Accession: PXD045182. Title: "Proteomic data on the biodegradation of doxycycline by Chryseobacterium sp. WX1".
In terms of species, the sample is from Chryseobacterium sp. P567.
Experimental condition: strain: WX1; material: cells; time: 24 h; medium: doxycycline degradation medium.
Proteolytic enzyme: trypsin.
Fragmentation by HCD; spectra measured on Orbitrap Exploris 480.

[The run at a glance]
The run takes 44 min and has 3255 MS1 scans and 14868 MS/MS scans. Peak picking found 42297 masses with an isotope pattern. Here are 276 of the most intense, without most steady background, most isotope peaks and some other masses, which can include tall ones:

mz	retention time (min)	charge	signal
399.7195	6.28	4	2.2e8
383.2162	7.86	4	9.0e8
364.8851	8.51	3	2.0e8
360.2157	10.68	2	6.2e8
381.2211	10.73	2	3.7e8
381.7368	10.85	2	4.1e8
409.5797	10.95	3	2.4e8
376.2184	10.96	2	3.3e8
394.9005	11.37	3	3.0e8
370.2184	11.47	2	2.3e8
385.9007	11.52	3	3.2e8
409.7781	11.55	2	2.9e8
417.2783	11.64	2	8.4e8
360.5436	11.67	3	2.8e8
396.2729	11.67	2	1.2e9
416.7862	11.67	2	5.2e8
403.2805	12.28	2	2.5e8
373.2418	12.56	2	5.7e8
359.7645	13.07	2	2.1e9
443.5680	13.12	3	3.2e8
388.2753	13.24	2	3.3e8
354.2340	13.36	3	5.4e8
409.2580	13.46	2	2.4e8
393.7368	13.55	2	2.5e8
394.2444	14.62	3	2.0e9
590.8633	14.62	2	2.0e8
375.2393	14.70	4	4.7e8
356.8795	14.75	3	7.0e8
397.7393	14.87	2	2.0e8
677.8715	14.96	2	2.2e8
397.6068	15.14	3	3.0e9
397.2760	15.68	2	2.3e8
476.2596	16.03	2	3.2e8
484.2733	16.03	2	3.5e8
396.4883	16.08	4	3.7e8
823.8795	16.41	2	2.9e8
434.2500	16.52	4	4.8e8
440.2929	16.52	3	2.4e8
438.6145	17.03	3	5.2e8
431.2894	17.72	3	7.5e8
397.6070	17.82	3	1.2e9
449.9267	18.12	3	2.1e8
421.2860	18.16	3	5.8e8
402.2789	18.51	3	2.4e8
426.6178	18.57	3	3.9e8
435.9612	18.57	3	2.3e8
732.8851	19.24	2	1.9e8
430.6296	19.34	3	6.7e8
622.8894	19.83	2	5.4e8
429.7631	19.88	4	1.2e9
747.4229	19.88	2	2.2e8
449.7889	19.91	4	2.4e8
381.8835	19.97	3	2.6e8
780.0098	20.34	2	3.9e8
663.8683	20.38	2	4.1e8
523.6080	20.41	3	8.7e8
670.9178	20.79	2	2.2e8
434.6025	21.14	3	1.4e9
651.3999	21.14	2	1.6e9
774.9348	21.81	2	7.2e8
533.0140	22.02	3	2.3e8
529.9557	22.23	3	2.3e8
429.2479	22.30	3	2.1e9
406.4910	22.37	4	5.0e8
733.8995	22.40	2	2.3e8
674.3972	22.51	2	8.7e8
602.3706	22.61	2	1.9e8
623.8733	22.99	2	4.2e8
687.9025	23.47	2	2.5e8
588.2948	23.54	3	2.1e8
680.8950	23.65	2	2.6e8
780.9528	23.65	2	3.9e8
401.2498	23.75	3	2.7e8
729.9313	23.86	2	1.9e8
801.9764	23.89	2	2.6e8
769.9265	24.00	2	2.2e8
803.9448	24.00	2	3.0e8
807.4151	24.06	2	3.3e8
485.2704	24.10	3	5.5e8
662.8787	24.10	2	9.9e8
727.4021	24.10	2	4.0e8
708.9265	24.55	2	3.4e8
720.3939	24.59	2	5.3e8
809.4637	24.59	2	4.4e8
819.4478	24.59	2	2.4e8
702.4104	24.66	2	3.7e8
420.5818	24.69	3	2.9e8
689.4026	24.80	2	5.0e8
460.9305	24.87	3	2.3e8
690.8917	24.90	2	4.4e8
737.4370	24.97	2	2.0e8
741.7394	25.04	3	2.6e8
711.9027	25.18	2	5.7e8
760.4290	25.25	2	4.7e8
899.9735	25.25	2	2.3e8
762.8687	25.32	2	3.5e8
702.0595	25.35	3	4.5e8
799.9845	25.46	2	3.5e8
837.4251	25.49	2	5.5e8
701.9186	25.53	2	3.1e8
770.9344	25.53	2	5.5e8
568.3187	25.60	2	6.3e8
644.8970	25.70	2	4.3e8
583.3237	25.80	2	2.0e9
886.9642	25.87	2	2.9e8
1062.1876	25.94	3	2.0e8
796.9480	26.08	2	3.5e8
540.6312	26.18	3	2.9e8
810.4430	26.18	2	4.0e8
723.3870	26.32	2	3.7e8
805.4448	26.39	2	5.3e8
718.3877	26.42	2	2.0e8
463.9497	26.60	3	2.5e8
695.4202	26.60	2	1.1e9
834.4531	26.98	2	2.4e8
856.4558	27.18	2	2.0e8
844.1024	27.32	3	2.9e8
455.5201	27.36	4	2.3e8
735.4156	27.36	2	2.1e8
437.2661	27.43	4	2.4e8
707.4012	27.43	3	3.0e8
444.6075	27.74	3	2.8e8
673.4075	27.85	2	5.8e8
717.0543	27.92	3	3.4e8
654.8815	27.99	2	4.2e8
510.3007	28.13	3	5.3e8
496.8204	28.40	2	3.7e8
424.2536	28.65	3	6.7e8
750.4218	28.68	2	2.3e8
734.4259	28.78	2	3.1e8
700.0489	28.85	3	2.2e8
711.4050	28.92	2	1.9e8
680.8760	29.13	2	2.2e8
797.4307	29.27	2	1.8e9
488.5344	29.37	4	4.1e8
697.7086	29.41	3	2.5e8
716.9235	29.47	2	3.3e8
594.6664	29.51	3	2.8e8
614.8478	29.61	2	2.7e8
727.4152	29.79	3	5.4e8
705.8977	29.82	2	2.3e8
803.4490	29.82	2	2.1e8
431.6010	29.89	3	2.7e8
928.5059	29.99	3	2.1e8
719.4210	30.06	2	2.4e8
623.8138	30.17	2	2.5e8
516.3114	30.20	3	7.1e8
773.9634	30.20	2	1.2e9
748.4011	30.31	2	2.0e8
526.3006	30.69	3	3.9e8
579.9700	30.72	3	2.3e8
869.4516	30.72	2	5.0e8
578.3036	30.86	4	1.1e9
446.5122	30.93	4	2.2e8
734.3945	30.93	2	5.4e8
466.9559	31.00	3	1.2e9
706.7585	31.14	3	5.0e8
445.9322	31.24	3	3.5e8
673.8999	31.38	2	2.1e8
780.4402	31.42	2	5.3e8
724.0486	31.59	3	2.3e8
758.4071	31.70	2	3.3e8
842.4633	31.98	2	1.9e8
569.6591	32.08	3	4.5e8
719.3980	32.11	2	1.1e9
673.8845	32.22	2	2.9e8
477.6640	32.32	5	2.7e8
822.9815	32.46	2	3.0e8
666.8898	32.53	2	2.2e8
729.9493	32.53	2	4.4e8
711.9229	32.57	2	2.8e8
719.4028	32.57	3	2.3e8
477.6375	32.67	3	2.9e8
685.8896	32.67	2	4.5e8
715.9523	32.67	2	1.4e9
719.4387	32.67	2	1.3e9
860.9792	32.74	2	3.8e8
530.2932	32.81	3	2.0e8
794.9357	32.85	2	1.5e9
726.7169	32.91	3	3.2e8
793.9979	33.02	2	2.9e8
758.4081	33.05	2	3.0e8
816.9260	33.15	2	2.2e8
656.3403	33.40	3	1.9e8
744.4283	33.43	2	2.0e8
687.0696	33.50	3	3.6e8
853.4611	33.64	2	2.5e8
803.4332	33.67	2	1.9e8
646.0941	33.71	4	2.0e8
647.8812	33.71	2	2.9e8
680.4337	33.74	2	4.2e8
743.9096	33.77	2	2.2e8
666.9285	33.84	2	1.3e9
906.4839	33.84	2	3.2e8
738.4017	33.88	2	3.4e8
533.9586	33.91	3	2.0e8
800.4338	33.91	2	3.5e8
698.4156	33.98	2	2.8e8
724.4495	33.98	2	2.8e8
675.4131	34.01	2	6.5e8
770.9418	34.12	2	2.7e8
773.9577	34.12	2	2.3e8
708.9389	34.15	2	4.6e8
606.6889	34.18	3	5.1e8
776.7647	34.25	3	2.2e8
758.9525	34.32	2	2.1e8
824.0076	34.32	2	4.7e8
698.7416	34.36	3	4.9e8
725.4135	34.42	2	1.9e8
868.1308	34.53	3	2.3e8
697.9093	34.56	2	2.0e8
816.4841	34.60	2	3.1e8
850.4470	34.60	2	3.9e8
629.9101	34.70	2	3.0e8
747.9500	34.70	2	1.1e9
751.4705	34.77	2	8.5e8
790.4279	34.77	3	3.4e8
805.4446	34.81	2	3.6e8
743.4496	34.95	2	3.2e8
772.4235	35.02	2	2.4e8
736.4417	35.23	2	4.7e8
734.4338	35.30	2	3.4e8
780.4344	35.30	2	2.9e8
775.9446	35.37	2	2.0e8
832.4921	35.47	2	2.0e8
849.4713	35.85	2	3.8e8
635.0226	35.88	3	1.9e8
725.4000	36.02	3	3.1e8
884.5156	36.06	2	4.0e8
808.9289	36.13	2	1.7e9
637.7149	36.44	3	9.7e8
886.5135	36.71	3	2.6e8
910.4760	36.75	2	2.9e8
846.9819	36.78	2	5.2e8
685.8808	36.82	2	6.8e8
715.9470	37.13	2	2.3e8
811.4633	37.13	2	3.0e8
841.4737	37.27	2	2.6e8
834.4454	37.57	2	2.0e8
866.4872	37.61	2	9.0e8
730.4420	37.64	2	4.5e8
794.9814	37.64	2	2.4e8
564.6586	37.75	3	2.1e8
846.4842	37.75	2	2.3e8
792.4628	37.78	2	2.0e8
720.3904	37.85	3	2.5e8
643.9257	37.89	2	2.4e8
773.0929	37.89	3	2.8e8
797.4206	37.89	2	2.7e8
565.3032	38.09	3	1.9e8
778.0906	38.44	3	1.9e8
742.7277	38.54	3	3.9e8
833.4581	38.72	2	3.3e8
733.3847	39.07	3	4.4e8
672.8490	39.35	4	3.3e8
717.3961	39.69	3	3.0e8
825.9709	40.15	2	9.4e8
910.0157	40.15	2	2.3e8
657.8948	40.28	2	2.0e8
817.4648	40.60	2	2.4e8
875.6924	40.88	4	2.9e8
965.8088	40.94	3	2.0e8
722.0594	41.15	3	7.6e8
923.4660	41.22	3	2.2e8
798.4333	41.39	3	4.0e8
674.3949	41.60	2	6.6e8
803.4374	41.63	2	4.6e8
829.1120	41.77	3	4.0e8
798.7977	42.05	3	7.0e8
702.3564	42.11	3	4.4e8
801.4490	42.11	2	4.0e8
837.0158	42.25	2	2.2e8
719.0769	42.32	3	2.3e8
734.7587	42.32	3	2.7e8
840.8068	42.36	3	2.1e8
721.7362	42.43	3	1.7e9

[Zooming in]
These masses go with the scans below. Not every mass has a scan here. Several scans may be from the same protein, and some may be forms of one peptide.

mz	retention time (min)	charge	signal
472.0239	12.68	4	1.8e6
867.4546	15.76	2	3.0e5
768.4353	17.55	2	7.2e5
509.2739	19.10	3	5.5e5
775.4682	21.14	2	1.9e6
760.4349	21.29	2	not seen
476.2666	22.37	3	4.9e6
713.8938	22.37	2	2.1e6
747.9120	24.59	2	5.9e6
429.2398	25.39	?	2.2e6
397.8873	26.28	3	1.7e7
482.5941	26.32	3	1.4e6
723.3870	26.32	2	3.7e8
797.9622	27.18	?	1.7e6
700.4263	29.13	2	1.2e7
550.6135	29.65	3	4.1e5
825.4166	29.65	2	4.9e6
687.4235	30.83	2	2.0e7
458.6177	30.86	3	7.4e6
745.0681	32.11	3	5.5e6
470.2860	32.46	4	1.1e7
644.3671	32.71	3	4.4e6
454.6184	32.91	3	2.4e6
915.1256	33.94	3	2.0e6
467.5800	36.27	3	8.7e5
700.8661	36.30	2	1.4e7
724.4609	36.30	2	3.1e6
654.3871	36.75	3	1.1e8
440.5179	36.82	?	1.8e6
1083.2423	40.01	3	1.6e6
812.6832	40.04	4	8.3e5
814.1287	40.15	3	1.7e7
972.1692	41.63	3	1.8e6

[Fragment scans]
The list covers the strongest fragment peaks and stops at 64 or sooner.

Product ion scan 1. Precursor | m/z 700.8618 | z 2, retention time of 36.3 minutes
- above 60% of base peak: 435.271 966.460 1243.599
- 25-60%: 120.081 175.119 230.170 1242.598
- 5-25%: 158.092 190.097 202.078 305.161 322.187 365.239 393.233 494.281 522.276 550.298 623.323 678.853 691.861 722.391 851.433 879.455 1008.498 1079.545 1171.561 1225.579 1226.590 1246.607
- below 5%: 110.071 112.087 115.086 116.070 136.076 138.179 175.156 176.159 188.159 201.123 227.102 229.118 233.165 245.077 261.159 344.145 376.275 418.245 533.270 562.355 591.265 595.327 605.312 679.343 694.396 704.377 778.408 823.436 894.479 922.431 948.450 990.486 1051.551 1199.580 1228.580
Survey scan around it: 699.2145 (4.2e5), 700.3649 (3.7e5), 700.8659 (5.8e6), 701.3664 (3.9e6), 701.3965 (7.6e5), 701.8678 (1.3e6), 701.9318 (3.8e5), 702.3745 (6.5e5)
Annotation: 112.09 -> immonium R-17, 120.08 -> immonium F, 136.08 -> immonium Y, 158.09 -> y1-17, 175.12 -> y1, 201.12 -> TV internal, 229.12 -> VE internal, 230.17 -> whole tag, 233.17 -> IF-28 internal, 245.08 -> ED internal, 261.16 -> IF internal, 305.16 -> y2-17, 322.19 -> y2, 344.15 -> VED internal, 365.24 -> a1, 393.23 -> b1, 418.25 -> y3-17, 435.27 -> y3, 494.28 -> a2, 522.28 -> b2, 533.27 -> y4-17, 550.30 -> y4, 595.33 -> a3, 605.31 -> b3-18, 623.32 -> b3, 679.34 -> y5, 691.86 -> precursor-18^2+, 694.40 -> a4, 704.38 -> b4-18, 722.39 -> b4, 778.41 -> y6, 823.44 -> a5, 851.43 -> b5, 879.46 -> y7, 948.45 -> b6-18, 966.46 -> b6, 990.49 -> y8-18, 1008.50 -> y8, 1051.55 -> a7, 1079.55 -> b7
Best candidate: [TMT6plex]-YETVEDIFR 0.90

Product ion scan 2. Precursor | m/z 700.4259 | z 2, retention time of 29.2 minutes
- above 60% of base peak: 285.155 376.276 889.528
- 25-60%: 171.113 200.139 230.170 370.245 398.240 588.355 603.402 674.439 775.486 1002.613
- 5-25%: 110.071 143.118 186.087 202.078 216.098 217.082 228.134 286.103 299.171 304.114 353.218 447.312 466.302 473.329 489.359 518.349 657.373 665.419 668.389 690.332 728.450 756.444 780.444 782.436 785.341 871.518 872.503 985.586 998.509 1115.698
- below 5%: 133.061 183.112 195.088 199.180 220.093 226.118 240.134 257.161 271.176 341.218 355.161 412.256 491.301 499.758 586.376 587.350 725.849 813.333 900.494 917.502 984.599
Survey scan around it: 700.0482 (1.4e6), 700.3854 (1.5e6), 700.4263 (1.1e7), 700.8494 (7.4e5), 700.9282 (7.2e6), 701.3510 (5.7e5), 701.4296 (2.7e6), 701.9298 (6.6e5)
Annotation: 143.12 -> a2, 171.11 -> b2, 186.09 -> AN internal, 200.14 -> NI-28 internal, 216.10 -> NT internal, 228.13 -> NI internal, 230.17 -> whole tag, 257.16 -> a3, 285.16 -> b3, 299.17 -> ANI internal, 341.22 -> NII internal, 370.25 -> a4, 376.28 -> y1, 398.24 -> b4, 412.26 -> ANII internal, 489.36 -> y2, 586.38 -> y3-17, 603.40 -> y3, 674.44 -> y4, 775.49 -> y5, 871.52 -> y6-18, 872.50 -> y6-17, 889.53 -> y6, 984.60 -> y7-18, 985.59 -> y7-17, 1002.61 -> y7, 1115.70 -> y8
Best candidate: VANIINTANLK[TMT6plex] 0.99

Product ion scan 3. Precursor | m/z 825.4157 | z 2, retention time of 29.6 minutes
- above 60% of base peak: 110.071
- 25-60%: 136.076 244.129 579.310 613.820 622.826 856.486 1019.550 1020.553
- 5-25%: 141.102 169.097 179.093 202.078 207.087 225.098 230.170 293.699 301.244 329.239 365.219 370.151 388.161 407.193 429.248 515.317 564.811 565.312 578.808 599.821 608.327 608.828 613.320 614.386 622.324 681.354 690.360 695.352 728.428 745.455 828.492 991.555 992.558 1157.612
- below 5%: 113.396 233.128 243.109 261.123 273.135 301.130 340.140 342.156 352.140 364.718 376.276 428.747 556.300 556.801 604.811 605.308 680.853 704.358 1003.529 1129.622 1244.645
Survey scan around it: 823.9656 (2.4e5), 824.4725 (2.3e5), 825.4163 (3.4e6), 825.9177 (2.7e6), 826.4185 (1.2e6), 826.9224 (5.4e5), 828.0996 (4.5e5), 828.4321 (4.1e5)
Annotation: 110.07 -> immonium H, 136.08 -> immonium Y, 141.10 -> PA-28 internal, 169.10 -> PA internal, 207.09 -> HS-18 internal, 225.10 -> HS internal, 230.17 -> whole tag, 233.13 -> YP-28 internal, 243.11 -> NQ internal, 244.13 -> y3, 261.12 -> YP internal, 273.14 -> YH-28 internal, 301.13 -> YH internal, 301.24 -> a1, 329.24 -> b1, 370.15 -> YHS-18 internal, 388.16 -> YHS internal, 407.19 -> y4, 515.32 -> b2, 578.81 -> b7^2+, 613.32 -> b8-18^2+, 614.39 -> b3, 622.32 -> b8^2+, 728.43 -> b4, 828.49 -> a5, 856.49 -> b5, 991.56 -> a6, 1019.55 -> b6
Best candidate: [TMT6plex]-VWVNQYHSYPAG 0.99

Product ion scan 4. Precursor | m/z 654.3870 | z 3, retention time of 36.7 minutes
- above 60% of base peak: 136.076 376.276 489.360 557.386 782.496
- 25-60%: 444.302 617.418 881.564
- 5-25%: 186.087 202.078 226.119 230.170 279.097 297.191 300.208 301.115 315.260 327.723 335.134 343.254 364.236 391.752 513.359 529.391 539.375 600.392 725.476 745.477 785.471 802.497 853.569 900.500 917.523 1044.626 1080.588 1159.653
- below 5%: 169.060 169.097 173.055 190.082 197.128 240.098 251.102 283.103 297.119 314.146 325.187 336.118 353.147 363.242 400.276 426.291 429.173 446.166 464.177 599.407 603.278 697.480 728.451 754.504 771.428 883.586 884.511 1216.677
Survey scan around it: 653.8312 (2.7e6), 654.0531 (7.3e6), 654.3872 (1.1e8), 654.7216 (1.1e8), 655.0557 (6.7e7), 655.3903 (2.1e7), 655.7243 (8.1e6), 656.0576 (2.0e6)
Annotation: 136.08 -> immonium Y, 169.10 -> PA internal, 173.06 -> DG internal, 186.09 -> GQ internal, 226.12 -> PAG internal, 230.17 -> whole tag, 251.10 -> YD-28 internal, 279.10 -> YD internal, 301.12 -> DGQ internal, 314.15 -> GQQ internal, 315.26 -> a1, 325.19 -> PAGV internal, 336.12 -> YDG internal, 343.25 -> b1, 376.28 -> y1, 426.29 -> b2-18, 429.17 -> DGQQ internal, 444.30 -> b2, 464.18 -> YDGQ internal, 489.36 -> y2, 529.39 -> a3, 539.38 -> b3-18, 557.39 -> b3, 599.41 -> y3-18, 600.39 -> y3-17, 603.28 -> PAGVYD internal, 617.42 -> y3, 697.48 -> a5, 725.48 -> b5, 728.45 -> y4-17, 745.48 -> y4, 754.50 -> a6, 782.50 -> b6, 785.47 -> y5-17, 802.50 -> y5, 853.57 -> a7, 881.56 -> b7, 900.50 -> y6-17, 917.52 -> y6, 1044.63 -> b8, 1080.59 -> y7, 1159.65 -> b9, 1216.68 -> b10
Best candidate: [TMT6plex]-ITIPAGVYDGQQIK[TMT6plex] 0.99

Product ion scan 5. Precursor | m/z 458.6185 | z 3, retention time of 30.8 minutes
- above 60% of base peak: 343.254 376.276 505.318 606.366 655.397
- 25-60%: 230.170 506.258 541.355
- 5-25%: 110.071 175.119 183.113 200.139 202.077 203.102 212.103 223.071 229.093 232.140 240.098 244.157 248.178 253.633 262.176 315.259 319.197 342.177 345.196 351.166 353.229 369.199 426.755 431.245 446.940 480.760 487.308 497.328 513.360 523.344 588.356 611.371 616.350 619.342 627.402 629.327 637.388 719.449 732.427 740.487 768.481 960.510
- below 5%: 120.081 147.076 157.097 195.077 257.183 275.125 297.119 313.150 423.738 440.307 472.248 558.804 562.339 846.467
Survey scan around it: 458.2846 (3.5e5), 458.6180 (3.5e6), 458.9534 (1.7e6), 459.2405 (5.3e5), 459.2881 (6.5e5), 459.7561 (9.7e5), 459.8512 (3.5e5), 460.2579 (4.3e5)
Annotation: 230.17 -> whole tag, 244.16 -> y2-18^2+, 313.15 -> PTN internal, 315.26 -> a1, 343.25 -> b1, 376.28 -> y1, 440.31 -> b2, 487.31 -> y2-18, 505.32 -> y2, 513.36 -> a3, 523.34 -> b3-18, 541.36 -> b3, 588.36 -> y3-18, 606.37 -> y3, 627.40 -> a4, 637.39 -> b4-18, 655.40 -> b4, 719.45 -> y4, 740.49 -> a5, 768.48 -> b5
Best candidate: [TMT6plex]-LPTNLTEK[TMT6plex] 0.99

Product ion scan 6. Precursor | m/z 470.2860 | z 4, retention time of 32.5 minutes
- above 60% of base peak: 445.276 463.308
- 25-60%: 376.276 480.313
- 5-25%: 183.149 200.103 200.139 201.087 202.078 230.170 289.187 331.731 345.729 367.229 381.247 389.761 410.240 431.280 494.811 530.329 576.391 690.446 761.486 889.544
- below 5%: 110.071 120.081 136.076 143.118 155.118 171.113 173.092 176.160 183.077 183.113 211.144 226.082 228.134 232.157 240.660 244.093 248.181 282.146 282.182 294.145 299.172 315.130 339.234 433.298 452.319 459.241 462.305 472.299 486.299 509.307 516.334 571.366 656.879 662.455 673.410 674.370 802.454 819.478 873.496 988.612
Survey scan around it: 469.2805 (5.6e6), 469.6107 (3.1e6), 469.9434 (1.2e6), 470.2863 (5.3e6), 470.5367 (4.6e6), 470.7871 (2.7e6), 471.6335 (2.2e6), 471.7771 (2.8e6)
Annotation: 110.07 -> immonium H, 143.12 -> VA-28 internal, 171.11 -> VA internal, 173.09 -> AE-28 internal, 183.08 -> AE-18 internal, 183.15 -> IP-28 internal, 200.10 -> AQ internal, 200.14 -> QV-28 internal, 201.09 -> AE internal, 211.14 -> IP internal, 226.08 -> EN-18 internal, 228.13 -> QV internal, 230.17 -> whole tag, 232.16 -> y2^2+, 240.66 -> b2^2+, 244.09 -> EN internal, 282.18 -> PIA internal, 289.19 -> b3^2+, 299.17 -> AQV internal, 315.13 -> AEN internal, 339.23 -> a1, 345.73 -> b4^2+, 367.23 -> b1, 376.28 -> y1, 381.25 -> b5^2+, 410.24 -> y5^2+, 445.28 -> b6^2+, 452.32 -> a2, 462.31 -> b2-18, 463.31 -> y2, 480.31 -> b2, 486.30 -> b7-17^2+, 494.81 -> b7^2+, 509.31 -> PIAQV internal, 530.33 -> b8^2+, 576.39 -> y3, 662.46 -> a4, 673.41 -> y4-17, 690.45 -> b4, 761.49 -> b5, 802.45 -> y5-17, 819.48 -> y5, 889.54 -> b6, 988.61 -> b7
Best candidate: [TMT6plex]-HIPIAQVAENISK[TMT6plex] 0.99

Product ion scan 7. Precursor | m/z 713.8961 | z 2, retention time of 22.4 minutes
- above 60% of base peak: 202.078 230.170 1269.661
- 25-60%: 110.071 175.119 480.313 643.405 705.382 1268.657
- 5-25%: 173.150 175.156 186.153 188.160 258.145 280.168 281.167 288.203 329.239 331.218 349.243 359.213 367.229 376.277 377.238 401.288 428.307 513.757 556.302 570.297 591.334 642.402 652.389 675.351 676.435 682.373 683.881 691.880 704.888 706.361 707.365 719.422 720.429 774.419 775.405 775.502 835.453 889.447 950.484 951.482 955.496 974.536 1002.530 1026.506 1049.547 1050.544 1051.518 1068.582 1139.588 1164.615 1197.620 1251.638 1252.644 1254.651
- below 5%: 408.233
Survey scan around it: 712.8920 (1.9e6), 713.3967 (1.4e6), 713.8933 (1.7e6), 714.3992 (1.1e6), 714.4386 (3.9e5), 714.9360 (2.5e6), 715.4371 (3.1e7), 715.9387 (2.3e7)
Annotation: 110.07 -> immonium H, 175.12 -> y1, 230.17 -> whole tag, 288.20 -> y2, 331.22 -> a1, 359.21 -> b1, 408.23 -> y3-17, 570.30 -> b8^2+, 652.39 -> y5, 704.89 -> precursor-18^2+, 705.38 -> precursor-17^2+, 775.41 -> b5, 889.45 -> b6, 955.50 -> y8, 974.54 -> a7, 1002.53 -> b7, 1068.58 -> y9, 1139.59 -> b8
Best candidate: [TMT6plex]-EISSENLHLR 0.90

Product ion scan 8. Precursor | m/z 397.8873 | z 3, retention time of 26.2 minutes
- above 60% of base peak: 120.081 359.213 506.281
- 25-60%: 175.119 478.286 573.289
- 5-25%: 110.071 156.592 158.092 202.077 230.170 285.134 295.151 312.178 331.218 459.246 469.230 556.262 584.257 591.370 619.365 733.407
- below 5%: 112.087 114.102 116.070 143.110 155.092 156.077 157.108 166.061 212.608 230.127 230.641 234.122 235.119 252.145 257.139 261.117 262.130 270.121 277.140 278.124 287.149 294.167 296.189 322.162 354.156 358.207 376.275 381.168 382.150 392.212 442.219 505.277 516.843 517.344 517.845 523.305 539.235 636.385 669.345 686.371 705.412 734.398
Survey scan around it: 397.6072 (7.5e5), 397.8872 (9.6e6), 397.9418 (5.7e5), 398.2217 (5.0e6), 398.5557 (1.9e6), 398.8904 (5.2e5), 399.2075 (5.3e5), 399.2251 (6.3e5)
Annotation: 110.07 -> immonium H, 112.09 -> immonium R-17, 120.08 -> immonium F, 156.59 -> y2^2+, 157.11 -> y1-18, 158.09 -> y1-17, 175.12 -> y1, 230.13 -> y3^2+, 230.17 -> whole tag, 257.14 -> FH-28 internal, 285.13 -> FH internal, 287.15 -> y4^2+, 294.17 -> y2-18, 295.15 -> y2-17, 312.18 -> y2, 331.22 -> a1, 359.21 -> b1, 392.21 -> precursor-17^3+, 442.22 -> y3-17, 459.25 -> y3, 478.29 -> a2, 506.28 -> b2, 556.26 -> y4-17, 573.29 -> y4, 591.37 -> a3, 619.37 -> b3, 669.35 -> y5-17, 686.37 -> y5, 705.41 -> a4, 733.41 -> b4
Best candidate: [TMT6plex]-EFINFHR 0.99

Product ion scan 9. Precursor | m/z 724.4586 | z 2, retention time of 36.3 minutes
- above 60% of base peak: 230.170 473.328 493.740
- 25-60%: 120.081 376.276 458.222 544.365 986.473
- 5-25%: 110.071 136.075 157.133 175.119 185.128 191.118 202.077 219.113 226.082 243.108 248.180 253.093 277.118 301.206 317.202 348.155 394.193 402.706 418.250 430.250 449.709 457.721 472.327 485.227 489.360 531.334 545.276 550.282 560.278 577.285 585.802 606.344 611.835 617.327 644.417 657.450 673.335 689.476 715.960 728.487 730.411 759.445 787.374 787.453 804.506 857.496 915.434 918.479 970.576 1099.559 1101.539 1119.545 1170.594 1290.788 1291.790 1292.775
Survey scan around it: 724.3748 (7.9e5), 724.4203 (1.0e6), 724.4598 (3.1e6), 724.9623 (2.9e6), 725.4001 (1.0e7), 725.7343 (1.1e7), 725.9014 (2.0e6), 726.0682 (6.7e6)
Annotation: 230.17 -> whole tag, 317.20 -> b1, 376.28 -> y1, 418.25 -> b2, 489.36 -> y2, 531.33 -> b3, 644.42 -> b4, 689.48 -> y4, 759.45 -> b5, 804.51 -> y5
Best candidate: [TMT6plex]-STLLN[Deamidated]SLLK[TMT6plex] 0.99

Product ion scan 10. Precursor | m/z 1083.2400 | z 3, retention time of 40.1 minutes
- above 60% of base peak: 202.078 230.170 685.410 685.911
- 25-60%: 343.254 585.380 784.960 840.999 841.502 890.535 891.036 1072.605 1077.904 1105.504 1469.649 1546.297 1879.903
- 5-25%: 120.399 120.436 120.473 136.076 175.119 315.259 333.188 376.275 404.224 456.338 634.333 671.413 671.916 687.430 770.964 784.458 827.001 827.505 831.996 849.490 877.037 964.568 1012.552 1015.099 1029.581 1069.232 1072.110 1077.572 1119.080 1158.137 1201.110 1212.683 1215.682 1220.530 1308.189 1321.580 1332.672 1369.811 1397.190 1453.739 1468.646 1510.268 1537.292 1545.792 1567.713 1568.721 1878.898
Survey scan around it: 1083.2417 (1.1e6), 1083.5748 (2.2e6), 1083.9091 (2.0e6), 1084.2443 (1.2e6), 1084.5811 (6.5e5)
Annotation: 136.08 -> immonium Y, 175.12 -> y1, 230.17 -> whole tag, 315.26 -> a1, 333.19 -> y3, 343.25 -> b1, 404.22 -> y4, 456.34 -> b2, 585.38 -> b3, 634.33 -> y6, 685.41 -> b7^2+, 685.91 -> b7^2+ isotope, 784.46 -> b9^2+, 784.96 -> b9^2+ isotope, 832.00 -> b10-18^2+, 841.00 -> b10^2+, 841.50 -> b10^2+ isotope, 849.49 -> b5, 890.54 -> b11^2+, 891.04 -> b11^2+ isotope, 1012.55 -> b6, 1072.11 -> b14^2+, 1072.61 -> b14^2+ isotope, 1077.57 -> precursor-17^3+, 1077.90 -> precursor-17^3+ isotope, 1105.50 -> y11, 1220.53 -> y12, 1321.58 -> y13, 1369.81 -> b7, 1468.65 -> y14, 1469.65 -> y14 isotope, 1537.29 -> b24^2+, 1567.71 -> y15, 1568.72 -> y15 isotope, 1878.90 -> y18
Best candidate: [TMT6plex]-LIETYYK[TMT6plex]PTLVFTDGNNGEMVASAR 0.99

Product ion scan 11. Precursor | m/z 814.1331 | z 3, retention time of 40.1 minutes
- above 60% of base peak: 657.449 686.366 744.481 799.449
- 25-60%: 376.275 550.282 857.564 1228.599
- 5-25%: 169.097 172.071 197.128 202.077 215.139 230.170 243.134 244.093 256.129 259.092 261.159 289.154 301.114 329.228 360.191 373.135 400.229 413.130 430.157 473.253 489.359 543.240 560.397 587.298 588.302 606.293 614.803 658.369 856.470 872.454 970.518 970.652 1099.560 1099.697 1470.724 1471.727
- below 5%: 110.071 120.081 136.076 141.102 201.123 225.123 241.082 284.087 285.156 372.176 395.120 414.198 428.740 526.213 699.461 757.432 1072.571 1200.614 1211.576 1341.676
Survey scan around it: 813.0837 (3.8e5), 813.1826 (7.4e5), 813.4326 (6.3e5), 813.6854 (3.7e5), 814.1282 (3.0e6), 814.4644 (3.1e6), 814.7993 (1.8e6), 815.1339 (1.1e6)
Annotation: 141.10 -> PA-28 internal, 169.10 -> PA internal, 172.07 -> GN internal, 201.12 -> IS internal, 215.14 -> EI-28 internal, 225.12 -> EI-18 internal, 230.17 -> whole tag, 241.08 -> EE-18 internal, 243.13 -> EI internal, 244.09 -> NE internal, 256.13 -> SPA internal, 259.09 -> EE internal, 285.16 -> IGN internal, 301.11 -> GNE internal, 329.23 -> y4^2+, 372.18 -> EEI internal, 373.14 -> NEE internal, 376.28 -> y1, 414.20 -> IGNE internal, 430.16 -> GNEE internal, 473.25 -> b3, 489.36 -> y2, 560.40 -> y3, 587.30 -> b5, 657.45 -> y4, 658.37 -> a6, 686.37 -> b6, 744.48 -> y5, 799.45 -> b7, 856.47 -> b8, 857.56 -> y6, 970.52 -> b9, 970.65 -> y7, 1099.56 -> b10, 1099.70 -> y8, 1211.58 -> b11-17, 1228.60 -> b11, 1341.68 -> b12, 1470.72 -> b13, 1471.73 -> b13 isotope
Best candidate: [TMT6plex]-AGDGGVIGNEEIEIISPAIK[TMT6plex] 0.90

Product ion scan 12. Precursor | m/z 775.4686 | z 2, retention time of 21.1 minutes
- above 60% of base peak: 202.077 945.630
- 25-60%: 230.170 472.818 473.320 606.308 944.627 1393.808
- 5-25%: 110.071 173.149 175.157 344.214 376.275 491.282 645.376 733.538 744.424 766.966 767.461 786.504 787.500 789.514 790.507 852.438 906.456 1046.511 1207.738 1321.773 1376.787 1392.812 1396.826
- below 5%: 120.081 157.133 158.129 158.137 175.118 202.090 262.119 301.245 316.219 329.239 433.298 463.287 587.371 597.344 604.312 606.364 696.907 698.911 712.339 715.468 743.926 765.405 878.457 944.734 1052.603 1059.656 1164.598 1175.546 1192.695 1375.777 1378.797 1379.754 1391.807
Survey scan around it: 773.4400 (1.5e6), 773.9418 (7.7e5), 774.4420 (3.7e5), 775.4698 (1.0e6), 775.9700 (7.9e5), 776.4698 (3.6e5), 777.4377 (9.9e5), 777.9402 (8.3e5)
Annotation: -
Best candidate: no peptide assigned

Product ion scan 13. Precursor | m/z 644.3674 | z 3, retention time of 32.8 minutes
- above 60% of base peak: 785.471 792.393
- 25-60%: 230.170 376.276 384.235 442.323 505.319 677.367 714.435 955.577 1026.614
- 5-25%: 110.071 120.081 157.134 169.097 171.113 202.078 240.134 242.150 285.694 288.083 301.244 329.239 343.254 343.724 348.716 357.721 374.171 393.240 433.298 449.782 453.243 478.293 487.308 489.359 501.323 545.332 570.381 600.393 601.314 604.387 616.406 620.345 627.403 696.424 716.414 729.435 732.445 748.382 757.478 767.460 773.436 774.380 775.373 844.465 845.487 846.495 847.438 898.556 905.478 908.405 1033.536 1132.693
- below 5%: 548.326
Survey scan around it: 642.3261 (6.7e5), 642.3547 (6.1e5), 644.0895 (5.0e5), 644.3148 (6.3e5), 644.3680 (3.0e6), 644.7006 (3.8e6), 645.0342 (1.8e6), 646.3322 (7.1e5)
Annotation: 230.17 -> whole tag, 343.25 -> b1, 357.72 -> y4-18^2+, 376.28 -> y1, 489.36 -> y2, 501.32 -> b3, 600.39 -> b4, 604.39 -> y3, 714.44 -> y4-18, 729.44 -> b5, 732.45 -> y4, 844.47 -> b6
Best candidate: [TMT6plex]-ISAVEN[Deamidated]QNIQDLK[TMT6plex] 0.90

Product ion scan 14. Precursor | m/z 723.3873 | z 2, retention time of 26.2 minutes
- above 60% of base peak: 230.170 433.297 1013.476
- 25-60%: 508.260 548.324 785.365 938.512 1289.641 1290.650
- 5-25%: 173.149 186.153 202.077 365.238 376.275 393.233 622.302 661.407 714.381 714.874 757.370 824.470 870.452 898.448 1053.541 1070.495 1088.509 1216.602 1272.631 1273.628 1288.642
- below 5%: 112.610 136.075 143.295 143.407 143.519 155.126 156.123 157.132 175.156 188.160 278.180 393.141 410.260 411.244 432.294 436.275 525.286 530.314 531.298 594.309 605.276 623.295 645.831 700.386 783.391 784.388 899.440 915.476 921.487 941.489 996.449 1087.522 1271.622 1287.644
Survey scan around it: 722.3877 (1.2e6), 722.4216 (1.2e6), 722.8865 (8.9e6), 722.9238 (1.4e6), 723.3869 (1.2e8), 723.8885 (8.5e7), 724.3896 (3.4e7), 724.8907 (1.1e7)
Annotation: 136.08 -> immonium Y, 230.17 -> whole tag, 365.24 -> a1, 376.28 -> y1, 393.14 -> DNY internal, 393.23 -> b1, 433.30 -> y2, 508.26 -> b2, 530.31 -> y3-18, 531.30 -> y3-17, 548.32 -> y3, 594.31 -> a3, 605.28 -> b3-17, 622.30 -> b3, 661.41 -> y4, 714.38 -> precursor-18^2+, 714.87 -> precursor-17^2+, 757.37 -> a4, 785.37 -> b4, 824.47 -> y5, 870.45 -> a5, 898.45 -> b5, 921.49 -> y6-17, 938.51 -> y6, 996.45 -> b6-17, 1013.48 -> b6, 1053.54 -> y7, 1070.50 -> b7
Best candidate: [TMT6plex]-YDNYIDGK[TMT6plex] 0.99

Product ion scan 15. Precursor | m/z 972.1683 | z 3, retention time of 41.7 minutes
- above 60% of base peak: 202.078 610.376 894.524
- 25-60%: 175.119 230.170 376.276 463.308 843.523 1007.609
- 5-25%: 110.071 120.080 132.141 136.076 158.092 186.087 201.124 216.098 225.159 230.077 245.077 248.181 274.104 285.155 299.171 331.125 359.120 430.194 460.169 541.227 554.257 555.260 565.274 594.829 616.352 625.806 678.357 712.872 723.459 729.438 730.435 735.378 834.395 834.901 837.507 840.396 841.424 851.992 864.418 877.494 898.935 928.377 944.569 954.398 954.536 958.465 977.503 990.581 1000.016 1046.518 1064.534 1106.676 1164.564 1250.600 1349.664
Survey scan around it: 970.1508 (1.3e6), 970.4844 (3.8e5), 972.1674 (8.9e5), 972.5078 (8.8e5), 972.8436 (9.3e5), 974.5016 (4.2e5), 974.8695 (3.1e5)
Annotation: 110.07 -> immonium H, 120.08 -> immonium F, 158.09 -> a2, 186.09 -> b2, 201.12 -> IS internal, 216.10 -> TN internal, 230.08 -> ND internal, 230.17 -> whole tag, 245.08 -> DE internal, 274.10 -> SGE internal, 285.16 -> LGN internal, 299.17 -> b3, 331.13 -> TND internal, 359.12 -> NDE internal, 376.28 -> y1, 430.19 -> VTND internal, 460.17 -> TNDE internal, 463.31 -> y2, 565.27 -> b5, 610.38 -> y3, 625.81 -> b12^2+, 678.36 -> b6, 723.46 -> y4, 735.38 -> b7, 837.51 -> y5, 840.40 -> b16^2+, 864.42 -> b8, 877.49 -> y6-17, 894.52 -> y6, 977.50 -> b9, 990.58 -> y7-17, 1007.61 -> y7, 1046.52 -> b10-18, 1064.53 -> b10, 1106.68 -> y8, 1250.60 -> b12, 1349.66 -> b13
Best candidate: NALEHLGEISGEVTNDEVLGNIFSK[TMT6plex] 0.99

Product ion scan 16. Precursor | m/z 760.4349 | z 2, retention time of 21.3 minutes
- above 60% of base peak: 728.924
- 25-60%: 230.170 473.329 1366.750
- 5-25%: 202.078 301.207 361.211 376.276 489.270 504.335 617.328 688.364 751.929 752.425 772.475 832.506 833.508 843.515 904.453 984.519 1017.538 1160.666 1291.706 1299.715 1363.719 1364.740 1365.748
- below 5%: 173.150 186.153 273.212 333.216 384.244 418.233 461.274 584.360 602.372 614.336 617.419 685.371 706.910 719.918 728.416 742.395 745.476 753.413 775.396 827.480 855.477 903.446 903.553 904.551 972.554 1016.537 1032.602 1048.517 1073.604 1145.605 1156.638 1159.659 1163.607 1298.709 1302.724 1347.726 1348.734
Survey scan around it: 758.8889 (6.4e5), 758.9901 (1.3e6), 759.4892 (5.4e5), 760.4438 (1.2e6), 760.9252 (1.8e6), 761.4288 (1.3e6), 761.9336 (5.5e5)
Annotation: 230.17 -> whole tag, 333.22 -> a1, 361.21 -> b1, 376.28 -> y1, 418.23 -> b2, 461.27 -> a3, 489.27 -> b3, 504.34 -> y2, 617.33 -> b4, 617.42 -> y3, 688.36 -> b5, 745.48 -> y4, 751.93 -> precursor-17^2+, 775.40 -> b6, 832.51 -> y5, 833.51 -> y5 isotope, 903.45 -> b7, 903.55 -> y6, 1016.54 -> b8, 1159.66 -> y9
Best candidate: [TMT6plex]-MGAQASQIQK[TMT6plex] 0.99

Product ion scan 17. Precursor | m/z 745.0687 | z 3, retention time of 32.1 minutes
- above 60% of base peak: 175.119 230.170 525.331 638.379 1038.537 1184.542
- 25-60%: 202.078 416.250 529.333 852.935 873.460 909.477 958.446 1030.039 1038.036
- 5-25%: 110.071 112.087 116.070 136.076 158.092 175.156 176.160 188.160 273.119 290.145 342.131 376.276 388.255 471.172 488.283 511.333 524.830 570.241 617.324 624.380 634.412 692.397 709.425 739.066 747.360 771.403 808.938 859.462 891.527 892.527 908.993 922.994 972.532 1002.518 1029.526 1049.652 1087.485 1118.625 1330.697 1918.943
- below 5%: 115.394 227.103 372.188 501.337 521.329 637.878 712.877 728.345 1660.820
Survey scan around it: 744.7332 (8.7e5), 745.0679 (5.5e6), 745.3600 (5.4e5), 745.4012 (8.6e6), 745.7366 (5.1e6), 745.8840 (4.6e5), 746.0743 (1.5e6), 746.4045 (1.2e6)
Annotation: 112.09 -> immonium R-17, 136.08 -> immonium Y, 158.09 -> y1-17, 175.12 -> y1, 227.10 -> PE internal, 230.17 -> whole tag, 273.12 -> y2-17, 290.15 -> y2, 342.13 -> EPD internal, 372.19 -> y3-17, 388.26 -> a1, 416.25 -> b1, 471.17 -> EPDE internal, 488.28 -> y4, 501.34 -> a2, 521.33 -> YK[TMT6plex] internal, 525.33 -> b4^2+, 529.33 -> b2, 570.24 -> PDEEV internal, 617.32 -> y5, 634.41 -> IYK[TMT6plex] internal, 638.38 -> b6^2+, 692.40 -> b3, 739.07 -> precursor-18^3+, 771.40 -> y11^2+, 808.94 -> b9^2+, 852.94 -> y12^2+, 873.46 -> b10^2+, 909.48 -> y13^2+, 922.99 -> b11^2+, 958.45 -> y8, 972.53 -> b12^2+, 1030.04 -> b13^2+, 1049.65 -> b4, 1087.49 -> y9, 1184.54 -> y10
Best candidate: [TMT6plex]-WIYK[TMT6plex]PEPDEEVVDR 0.99

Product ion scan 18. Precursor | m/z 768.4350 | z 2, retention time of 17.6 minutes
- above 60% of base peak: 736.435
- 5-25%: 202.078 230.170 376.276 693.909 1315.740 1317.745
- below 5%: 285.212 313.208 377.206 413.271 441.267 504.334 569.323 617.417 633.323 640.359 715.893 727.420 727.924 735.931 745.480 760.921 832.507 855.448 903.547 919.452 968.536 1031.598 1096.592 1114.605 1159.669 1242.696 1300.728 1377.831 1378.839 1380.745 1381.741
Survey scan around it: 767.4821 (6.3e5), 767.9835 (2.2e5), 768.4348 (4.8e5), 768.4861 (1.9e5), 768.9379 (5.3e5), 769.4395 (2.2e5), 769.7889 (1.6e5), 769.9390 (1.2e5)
Compared with scan 16, the neutral mass is about 16.00 Da heavier. The peaks in common include scan 16's y1, y2, y3, y4, y5, y6 and y9. Shifted by that mass: that scan's b1 to 377.21, b4 to 633.32, b7 to 919.45.
Annotation: 230.17 -> whole tag, 376.28 -> y1, 377.21 -> b1, 441.27 -> b3-64, 504.33 -> y2, 569.32 -> b4-64, 617.42 -> y3, 633.32 -> b4, 640.36 -> b5-64, 736.44 -> precursor-64^2+, 745.48 -> y4, 832.51 -> y5, 855.45 -> b7-64, 903.55 -> y6, 919.45 -> b7, 968.54 -> b8-64, 1031.60 -> y7, 1096.59 -> b9-64, 1159.67 -> y9
Best candidate: [TMT6plex]-M[Oxidation]GAQASQIQK[TMT6plex] 0.90

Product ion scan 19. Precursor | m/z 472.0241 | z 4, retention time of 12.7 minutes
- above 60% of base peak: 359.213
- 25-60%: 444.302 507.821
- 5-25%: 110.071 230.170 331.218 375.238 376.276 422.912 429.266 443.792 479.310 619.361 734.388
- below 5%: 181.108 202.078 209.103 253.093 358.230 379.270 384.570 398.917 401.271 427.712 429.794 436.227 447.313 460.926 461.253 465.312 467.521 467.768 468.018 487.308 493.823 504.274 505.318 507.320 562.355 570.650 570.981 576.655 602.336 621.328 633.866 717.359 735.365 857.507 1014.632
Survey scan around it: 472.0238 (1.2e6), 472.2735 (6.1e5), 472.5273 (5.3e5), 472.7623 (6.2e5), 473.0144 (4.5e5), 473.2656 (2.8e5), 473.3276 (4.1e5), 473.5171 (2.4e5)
Annotation: 110.07 -> immonium H, 230.17 -> whole tag, 376.28 -> y1, 379.27 -> b3^2+, 384.57 -> b7^3+, 422.91 -> b8^3+, 427.71 -> y5-17^2+, 436.23 -> y5^2+, 443.79 -> b4^2+, 460.93 -> b9^3+, 467.52 -> precursor-18^4+, 467.77 -> precursor-17^4+, 468.02 -> precursor-17^4+ isotope, 479.31 -> b5^2+, 487.31 -> y2-18, 505.32 -> y2, 507.82 -> b6^2+, 602.34 -> y3-17, 619.36 -> y3, 633.87 -> b8^2+, 717.36 -> y4-17, 734.39 -> y4, 1014.63 -> b6
Best candidate: [TMT6plex]-K[TMT6plex]VAEAGHDNEK[TMT6plex] 0.99

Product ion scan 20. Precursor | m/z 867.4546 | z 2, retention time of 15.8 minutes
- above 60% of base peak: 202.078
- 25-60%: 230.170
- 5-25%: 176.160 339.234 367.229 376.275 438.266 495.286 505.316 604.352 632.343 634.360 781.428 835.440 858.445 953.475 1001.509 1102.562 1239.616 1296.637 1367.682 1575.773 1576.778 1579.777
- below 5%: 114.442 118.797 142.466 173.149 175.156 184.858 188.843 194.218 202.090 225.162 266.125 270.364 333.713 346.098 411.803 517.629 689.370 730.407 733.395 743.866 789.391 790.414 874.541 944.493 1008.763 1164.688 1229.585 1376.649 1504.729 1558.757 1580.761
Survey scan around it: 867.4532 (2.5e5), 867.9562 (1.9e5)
Annotation: 230.17 -> whole tag, 266.13 -> AGH internal, 339.23 -> a1, 367.23 -> b1, 376.28 -> y1, 438.27 -> b2, 495.29 -> b3, 505.32 -> y2, 604.35 -> a4, 632.34 -> b4, 634.36 -> y3, 733.40 -> b5, 781.43 -> y4, 790.41 -> b6, 858.45 -> precursor-18^2+, 944.49 -> y5, 953.48 -> b7, 1001.51 -> y6, 1102.56 -> y7, 1229.59 -> b9, 1239.62 -> y8, 1296.64 -> y9, 1367.68 -> y10
Best candidate: [TMT6plex]-HAGHTGYFEEK[TMT6plex] 0.99

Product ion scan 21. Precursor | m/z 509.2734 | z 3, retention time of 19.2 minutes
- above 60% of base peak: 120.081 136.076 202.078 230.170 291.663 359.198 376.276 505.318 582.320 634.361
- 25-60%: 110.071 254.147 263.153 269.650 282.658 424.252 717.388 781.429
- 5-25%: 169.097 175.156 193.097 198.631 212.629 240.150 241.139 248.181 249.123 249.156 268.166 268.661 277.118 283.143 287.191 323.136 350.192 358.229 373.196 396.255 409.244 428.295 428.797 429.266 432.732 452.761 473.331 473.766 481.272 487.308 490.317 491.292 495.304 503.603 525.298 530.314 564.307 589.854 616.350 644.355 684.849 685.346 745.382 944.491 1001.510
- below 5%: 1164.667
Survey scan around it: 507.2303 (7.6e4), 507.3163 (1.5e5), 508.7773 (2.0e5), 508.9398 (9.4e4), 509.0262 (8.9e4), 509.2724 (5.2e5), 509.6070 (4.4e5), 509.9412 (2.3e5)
Against scan 20, the neutral mass is about 208.10 Da lighter. Recurring here: scan 20's y1, y2, y3, y4, y5 and y6. Moved by the same mass: scan 20's b3 to 287.19 (b1 here), b4 to 424.25 (b2 here), b5 to 525.30 (b3 here), b6 to 582.32 (b4 here), b7 to 745.38 (b5 here).
Annotation: 110.07 -> immonium H, 120.08 -> immonium F, 136.08 -> immonium Y, 212.63 -> b2^2+, 230.17 -> whole tag, 249.12 -> FE-28 internal, 254.15 -> b3-18^2+, 263.15 -> b3^2+, 277.12 -> FE internal, 282.66 -> b4-18^2+, 287.19 -> b1, 291.66 -> b4^2+, 373.20 -> b5^2+, 376.28 -> y1, 396.26 -> a2, 424.25 -> b2, 487.31 -> y2-18, 505.32 -> y2, 525.30 -> b3, 564.31 -> b4-18, 582.32 -> b4, 616.35 -> y3-18, 634.36 -> y3, 717.39 -> a5, 745.38 -> b5, 781.43 -> y4, 944.49 -> y5, 1001.51 -> y6
Best candidate: [TMT6plex]-GHTGYFEEK[TMT6plex] 0.99

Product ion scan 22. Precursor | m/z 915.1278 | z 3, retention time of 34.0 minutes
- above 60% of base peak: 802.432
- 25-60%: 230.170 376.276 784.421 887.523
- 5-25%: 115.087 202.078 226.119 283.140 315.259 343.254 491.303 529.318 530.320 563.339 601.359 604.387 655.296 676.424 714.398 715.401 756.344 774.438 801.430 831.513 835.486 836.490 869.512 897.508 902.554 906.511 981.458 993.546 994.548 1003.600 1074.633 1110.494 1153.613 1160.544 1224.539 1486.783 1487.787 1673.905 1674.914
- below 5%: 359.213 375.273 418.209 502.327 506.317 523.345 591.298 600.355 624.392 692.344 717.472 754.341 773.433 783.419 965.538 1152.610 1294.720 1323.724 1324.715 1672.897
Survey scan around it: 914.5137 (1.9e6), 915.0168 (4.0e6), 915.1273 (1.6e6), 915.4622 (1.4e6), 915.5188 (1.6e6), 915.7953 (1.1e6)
Annotation: 230.17 -> whole tag, 376.28 -> y1, 491.30 -> y2, 591.30 -> b3-64, 604.39 -> y3, 655.30 -> b3, 692.34 -> b4-64, 717.47 -> y4, 756.34 -> b4, 831.51 -> y5, 902.55 -> y6, 981.46 -> b6, 1003.60 -> y7, 1074.63 -> y8, 1110.49 -> b7, 1160.54 -> b8-64, 1224.54 -> b8, 1294.72 -> y10
Best candidate: [TMT6plex]-YM[Oxidation]DTPQENPQGYATANLLDK[TMT6plex] 0.99

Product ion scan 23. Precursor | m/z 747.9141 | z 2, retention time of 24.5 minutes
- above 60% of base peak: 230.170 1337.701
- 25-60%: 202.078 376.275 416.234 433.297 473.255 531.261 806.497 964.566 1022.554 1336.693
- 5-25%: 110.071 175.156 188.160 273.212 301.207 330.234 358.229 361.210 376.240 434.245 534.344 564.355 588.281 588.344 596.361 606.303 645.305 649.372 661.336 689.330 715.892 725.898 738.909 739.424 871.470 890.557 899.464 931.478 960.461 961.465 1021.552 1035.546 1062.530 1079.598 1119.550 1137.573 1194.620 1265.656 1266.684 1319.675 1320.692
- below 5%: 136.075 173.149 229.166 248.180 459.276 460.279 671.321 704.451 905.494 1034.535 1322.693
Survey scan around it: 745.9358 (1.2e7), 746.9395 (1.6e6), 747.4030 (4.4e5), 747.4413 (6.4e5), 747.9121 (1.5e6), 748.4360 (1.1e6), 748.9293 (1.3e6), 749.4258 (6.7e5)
Annotation: 136.08 -> immonium Y, 230.17 -> whole tag, 273.21 -> a1, 301.21 -> b1, 376.28 -> y1, 416.23 -> b2, 433.30 -> y2, 531.26 -> b3, 588.28 -> b4, 596.36 -> y3, 661.34 -> a5, 671.32 -> b5-18, 689.33 -> b5, 738.91 -> precursor-18^2+, 806.50 -> y5, 871.47 -> a7, 899.46 -> b7, 964.57 -> y7, 1034.54 -> a8, 1062.53 -> b8, 1079.60 -> y8, 1119.55 -> b9, 1194.62 -> y9
Best candidate: [TMT6plex]-ADDGTPLYGK[TMT6plex] 0.99

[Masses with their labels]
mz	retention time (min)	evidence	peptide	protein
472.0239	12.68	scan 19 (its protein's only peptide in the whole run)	[TMT6plex]-K[TMT6plex]VAEAGHDNEK[TMT6plex]	TonB-dependent receptor (A0A411DRF8) (rests on one peptide)
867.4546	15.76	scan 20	[TMT6plex]-HAGHTGYFEEK[TMT6plex]	pdxA
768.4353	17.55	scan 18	[TMT6plex]-M[Oxidation]GAQASQIQK[TMT6plex]	Aldehyde dehydrogenase (A0AAD0YZX3)
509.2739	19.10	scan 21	[TMT6plex]-GHTGYFEEK[TMT6plex]	pdxA
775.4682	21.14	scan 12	unknown	-
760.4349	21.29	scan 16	[TMT6plex]-MGAQASQIQK[TMT6plex]	Aldehyde dehydrogenase (A0AAD0YZX3)
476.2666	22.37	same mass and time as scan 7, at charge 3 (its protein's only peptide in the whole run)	[TMT6plex]-EISSENLHLR	histidine kinase (A0A411DS92) (rests on one peptide)
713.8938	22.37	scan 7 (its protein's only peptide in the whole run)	[TMT6plex]-EISSENLHLR	histidine kinase (A0A411DS92) (rests on one peptide)
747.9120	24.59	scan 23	[TMT6plex]-ADDGTPLYGK[TMT6plex]	S9 family peptidase (A0A411DPE0)
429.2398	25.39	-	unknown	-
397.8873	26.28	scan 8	[TMT6plex]-EFINFHR	recJ
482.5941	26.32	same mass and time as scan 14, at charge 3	[TMT6plex]-YDNYIDGK[TMT6plex]	Aldehyde dehydrogenase (A0AAD0YZX3)
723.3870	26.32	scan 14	[TMT6plex]-YDNYIDGK[TMT6plex]	Aldehyde dehydrogenase (A0AAD0YZX3)
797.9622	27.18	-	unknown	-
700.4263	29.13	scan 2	VANIINTANLK[TMT6plex]	S9 family peptidase (A0A411DPE0)
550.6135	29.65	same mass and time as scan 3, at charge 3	[TMT6plex]-VWVNQYHSYPAG	Aldehyde dehydrogenase (A0AAD0YZX3)
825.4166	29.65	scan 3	[TMT6plex]-VWVNQYHSYPAG	Aldehyde dehydrogenase (A0AAD0YZX3)
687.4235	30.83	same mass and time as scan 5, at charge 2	[TMT6plex]-LPTNLTEK[TMT6plex]	J domain-containing protein (A0A411DJ72)
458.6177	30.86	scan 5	[TMT6plex]-LPTNLTEK[TMT6plex]	J domain-containing protein (A0A411DJ72)
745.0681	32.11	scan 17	[TMT6plex]-WIYK[TMT6plex]PEPDEEVVDR	recJ
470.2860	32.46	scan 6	[TMT6plex]-HIPIAQVAENISK[TMT6plex]	a variant or close relative of pdxA
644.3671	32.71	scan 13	[TMT6plex]-ISAVEN[Deamidated]QNIQDLK[TMT6plex]	mnmE
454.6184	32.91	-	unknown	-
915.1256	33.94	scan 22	[TMT6plex]-YM[Oxidation]DTPQENPQGYATANLLDK[TMT6plex]	a variant or close relative of S9 family peptidase (A0A411DPE0)
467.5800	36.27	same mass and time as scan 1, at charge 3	[TMT6plex]-YETVEDIFR	mnmE
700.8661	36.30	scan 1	[TMT6plex]-YETVEDIFR	mnmE
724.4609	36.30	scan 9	[TMT6plex]-STLLN[Deamidated]SLLK[TMT6plex]	mnmE
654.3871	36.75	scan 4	[TMT6plex]-ITIPAGVYDGQQIK[TMT6plex]	J domain-containing protein (A0A411DJ72)
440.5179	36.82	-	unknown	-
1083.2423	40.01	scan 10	[TMT6plex]-LIETYYK[TMT6plex]PTLVFTDGNNGEMVASAR	recJ
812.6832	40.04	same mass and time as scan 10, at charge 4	[TMT6plex]-LIETYYK[TMT6plex]PTLVFTDGNNGEMVASAR	recJ
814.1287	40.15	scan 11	[TMT6plex]-AGDGGVIGNEEIEIISPAIK[TMT6plex]	pdxA
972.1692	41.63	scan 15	NALEHLGEISGEVTNDEVLGNIFSK[TMT6plex]	mnmE

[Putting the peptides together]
- Scans 1, 9, 13 and 15: 4 peptides of tRNA modification GTPase MnmE (mnmE, A0A411DKM1, Chryseobacterium indologenes). These scans cover residues 231-239, 343-351, 363-375 and 432-456 of its 461 residues.
- Scans 2, 22 and 23: 3 peptides of S9 family peptidase (EU348_13910, A0A411DPE0, Chryseobacterium indologenes) or of its close relatives.
- Scans 3, 14, 16 and 18: 3 peptides of Aldehyde dehydrogenase (EG352_09525, A0AAD0YZX3, Chryseobacterium indologenes). These scans cover residues 22-29, 343-352 and 457-468 of its 509 residues.
- Scans 4 and 5: 2 peptides of J domain-containing protein (EU348_04165, A0A411DJ72, Chryseobacterium indologenes). These scans cover residues 170-183 and 286-293 of its 304 residues.
- Scans 6, 11, 20 and 21: 4 peptides of 4-hydroxythreonine-4-phosphate dehydrogenase PdxA (pdxA, A0A411DHW6, Chryseobacterium indologenes) or of its close relatives.
- Scans 8, 10 and 17: 3 peptides of Single-stranded-DNA-specific exonuclease RecJ (recJ, A0A1Z3W7H8, Chryseobacterium indologenes). These scans cover residues 5-18, 370-394 and 469-475 of its 570 residues.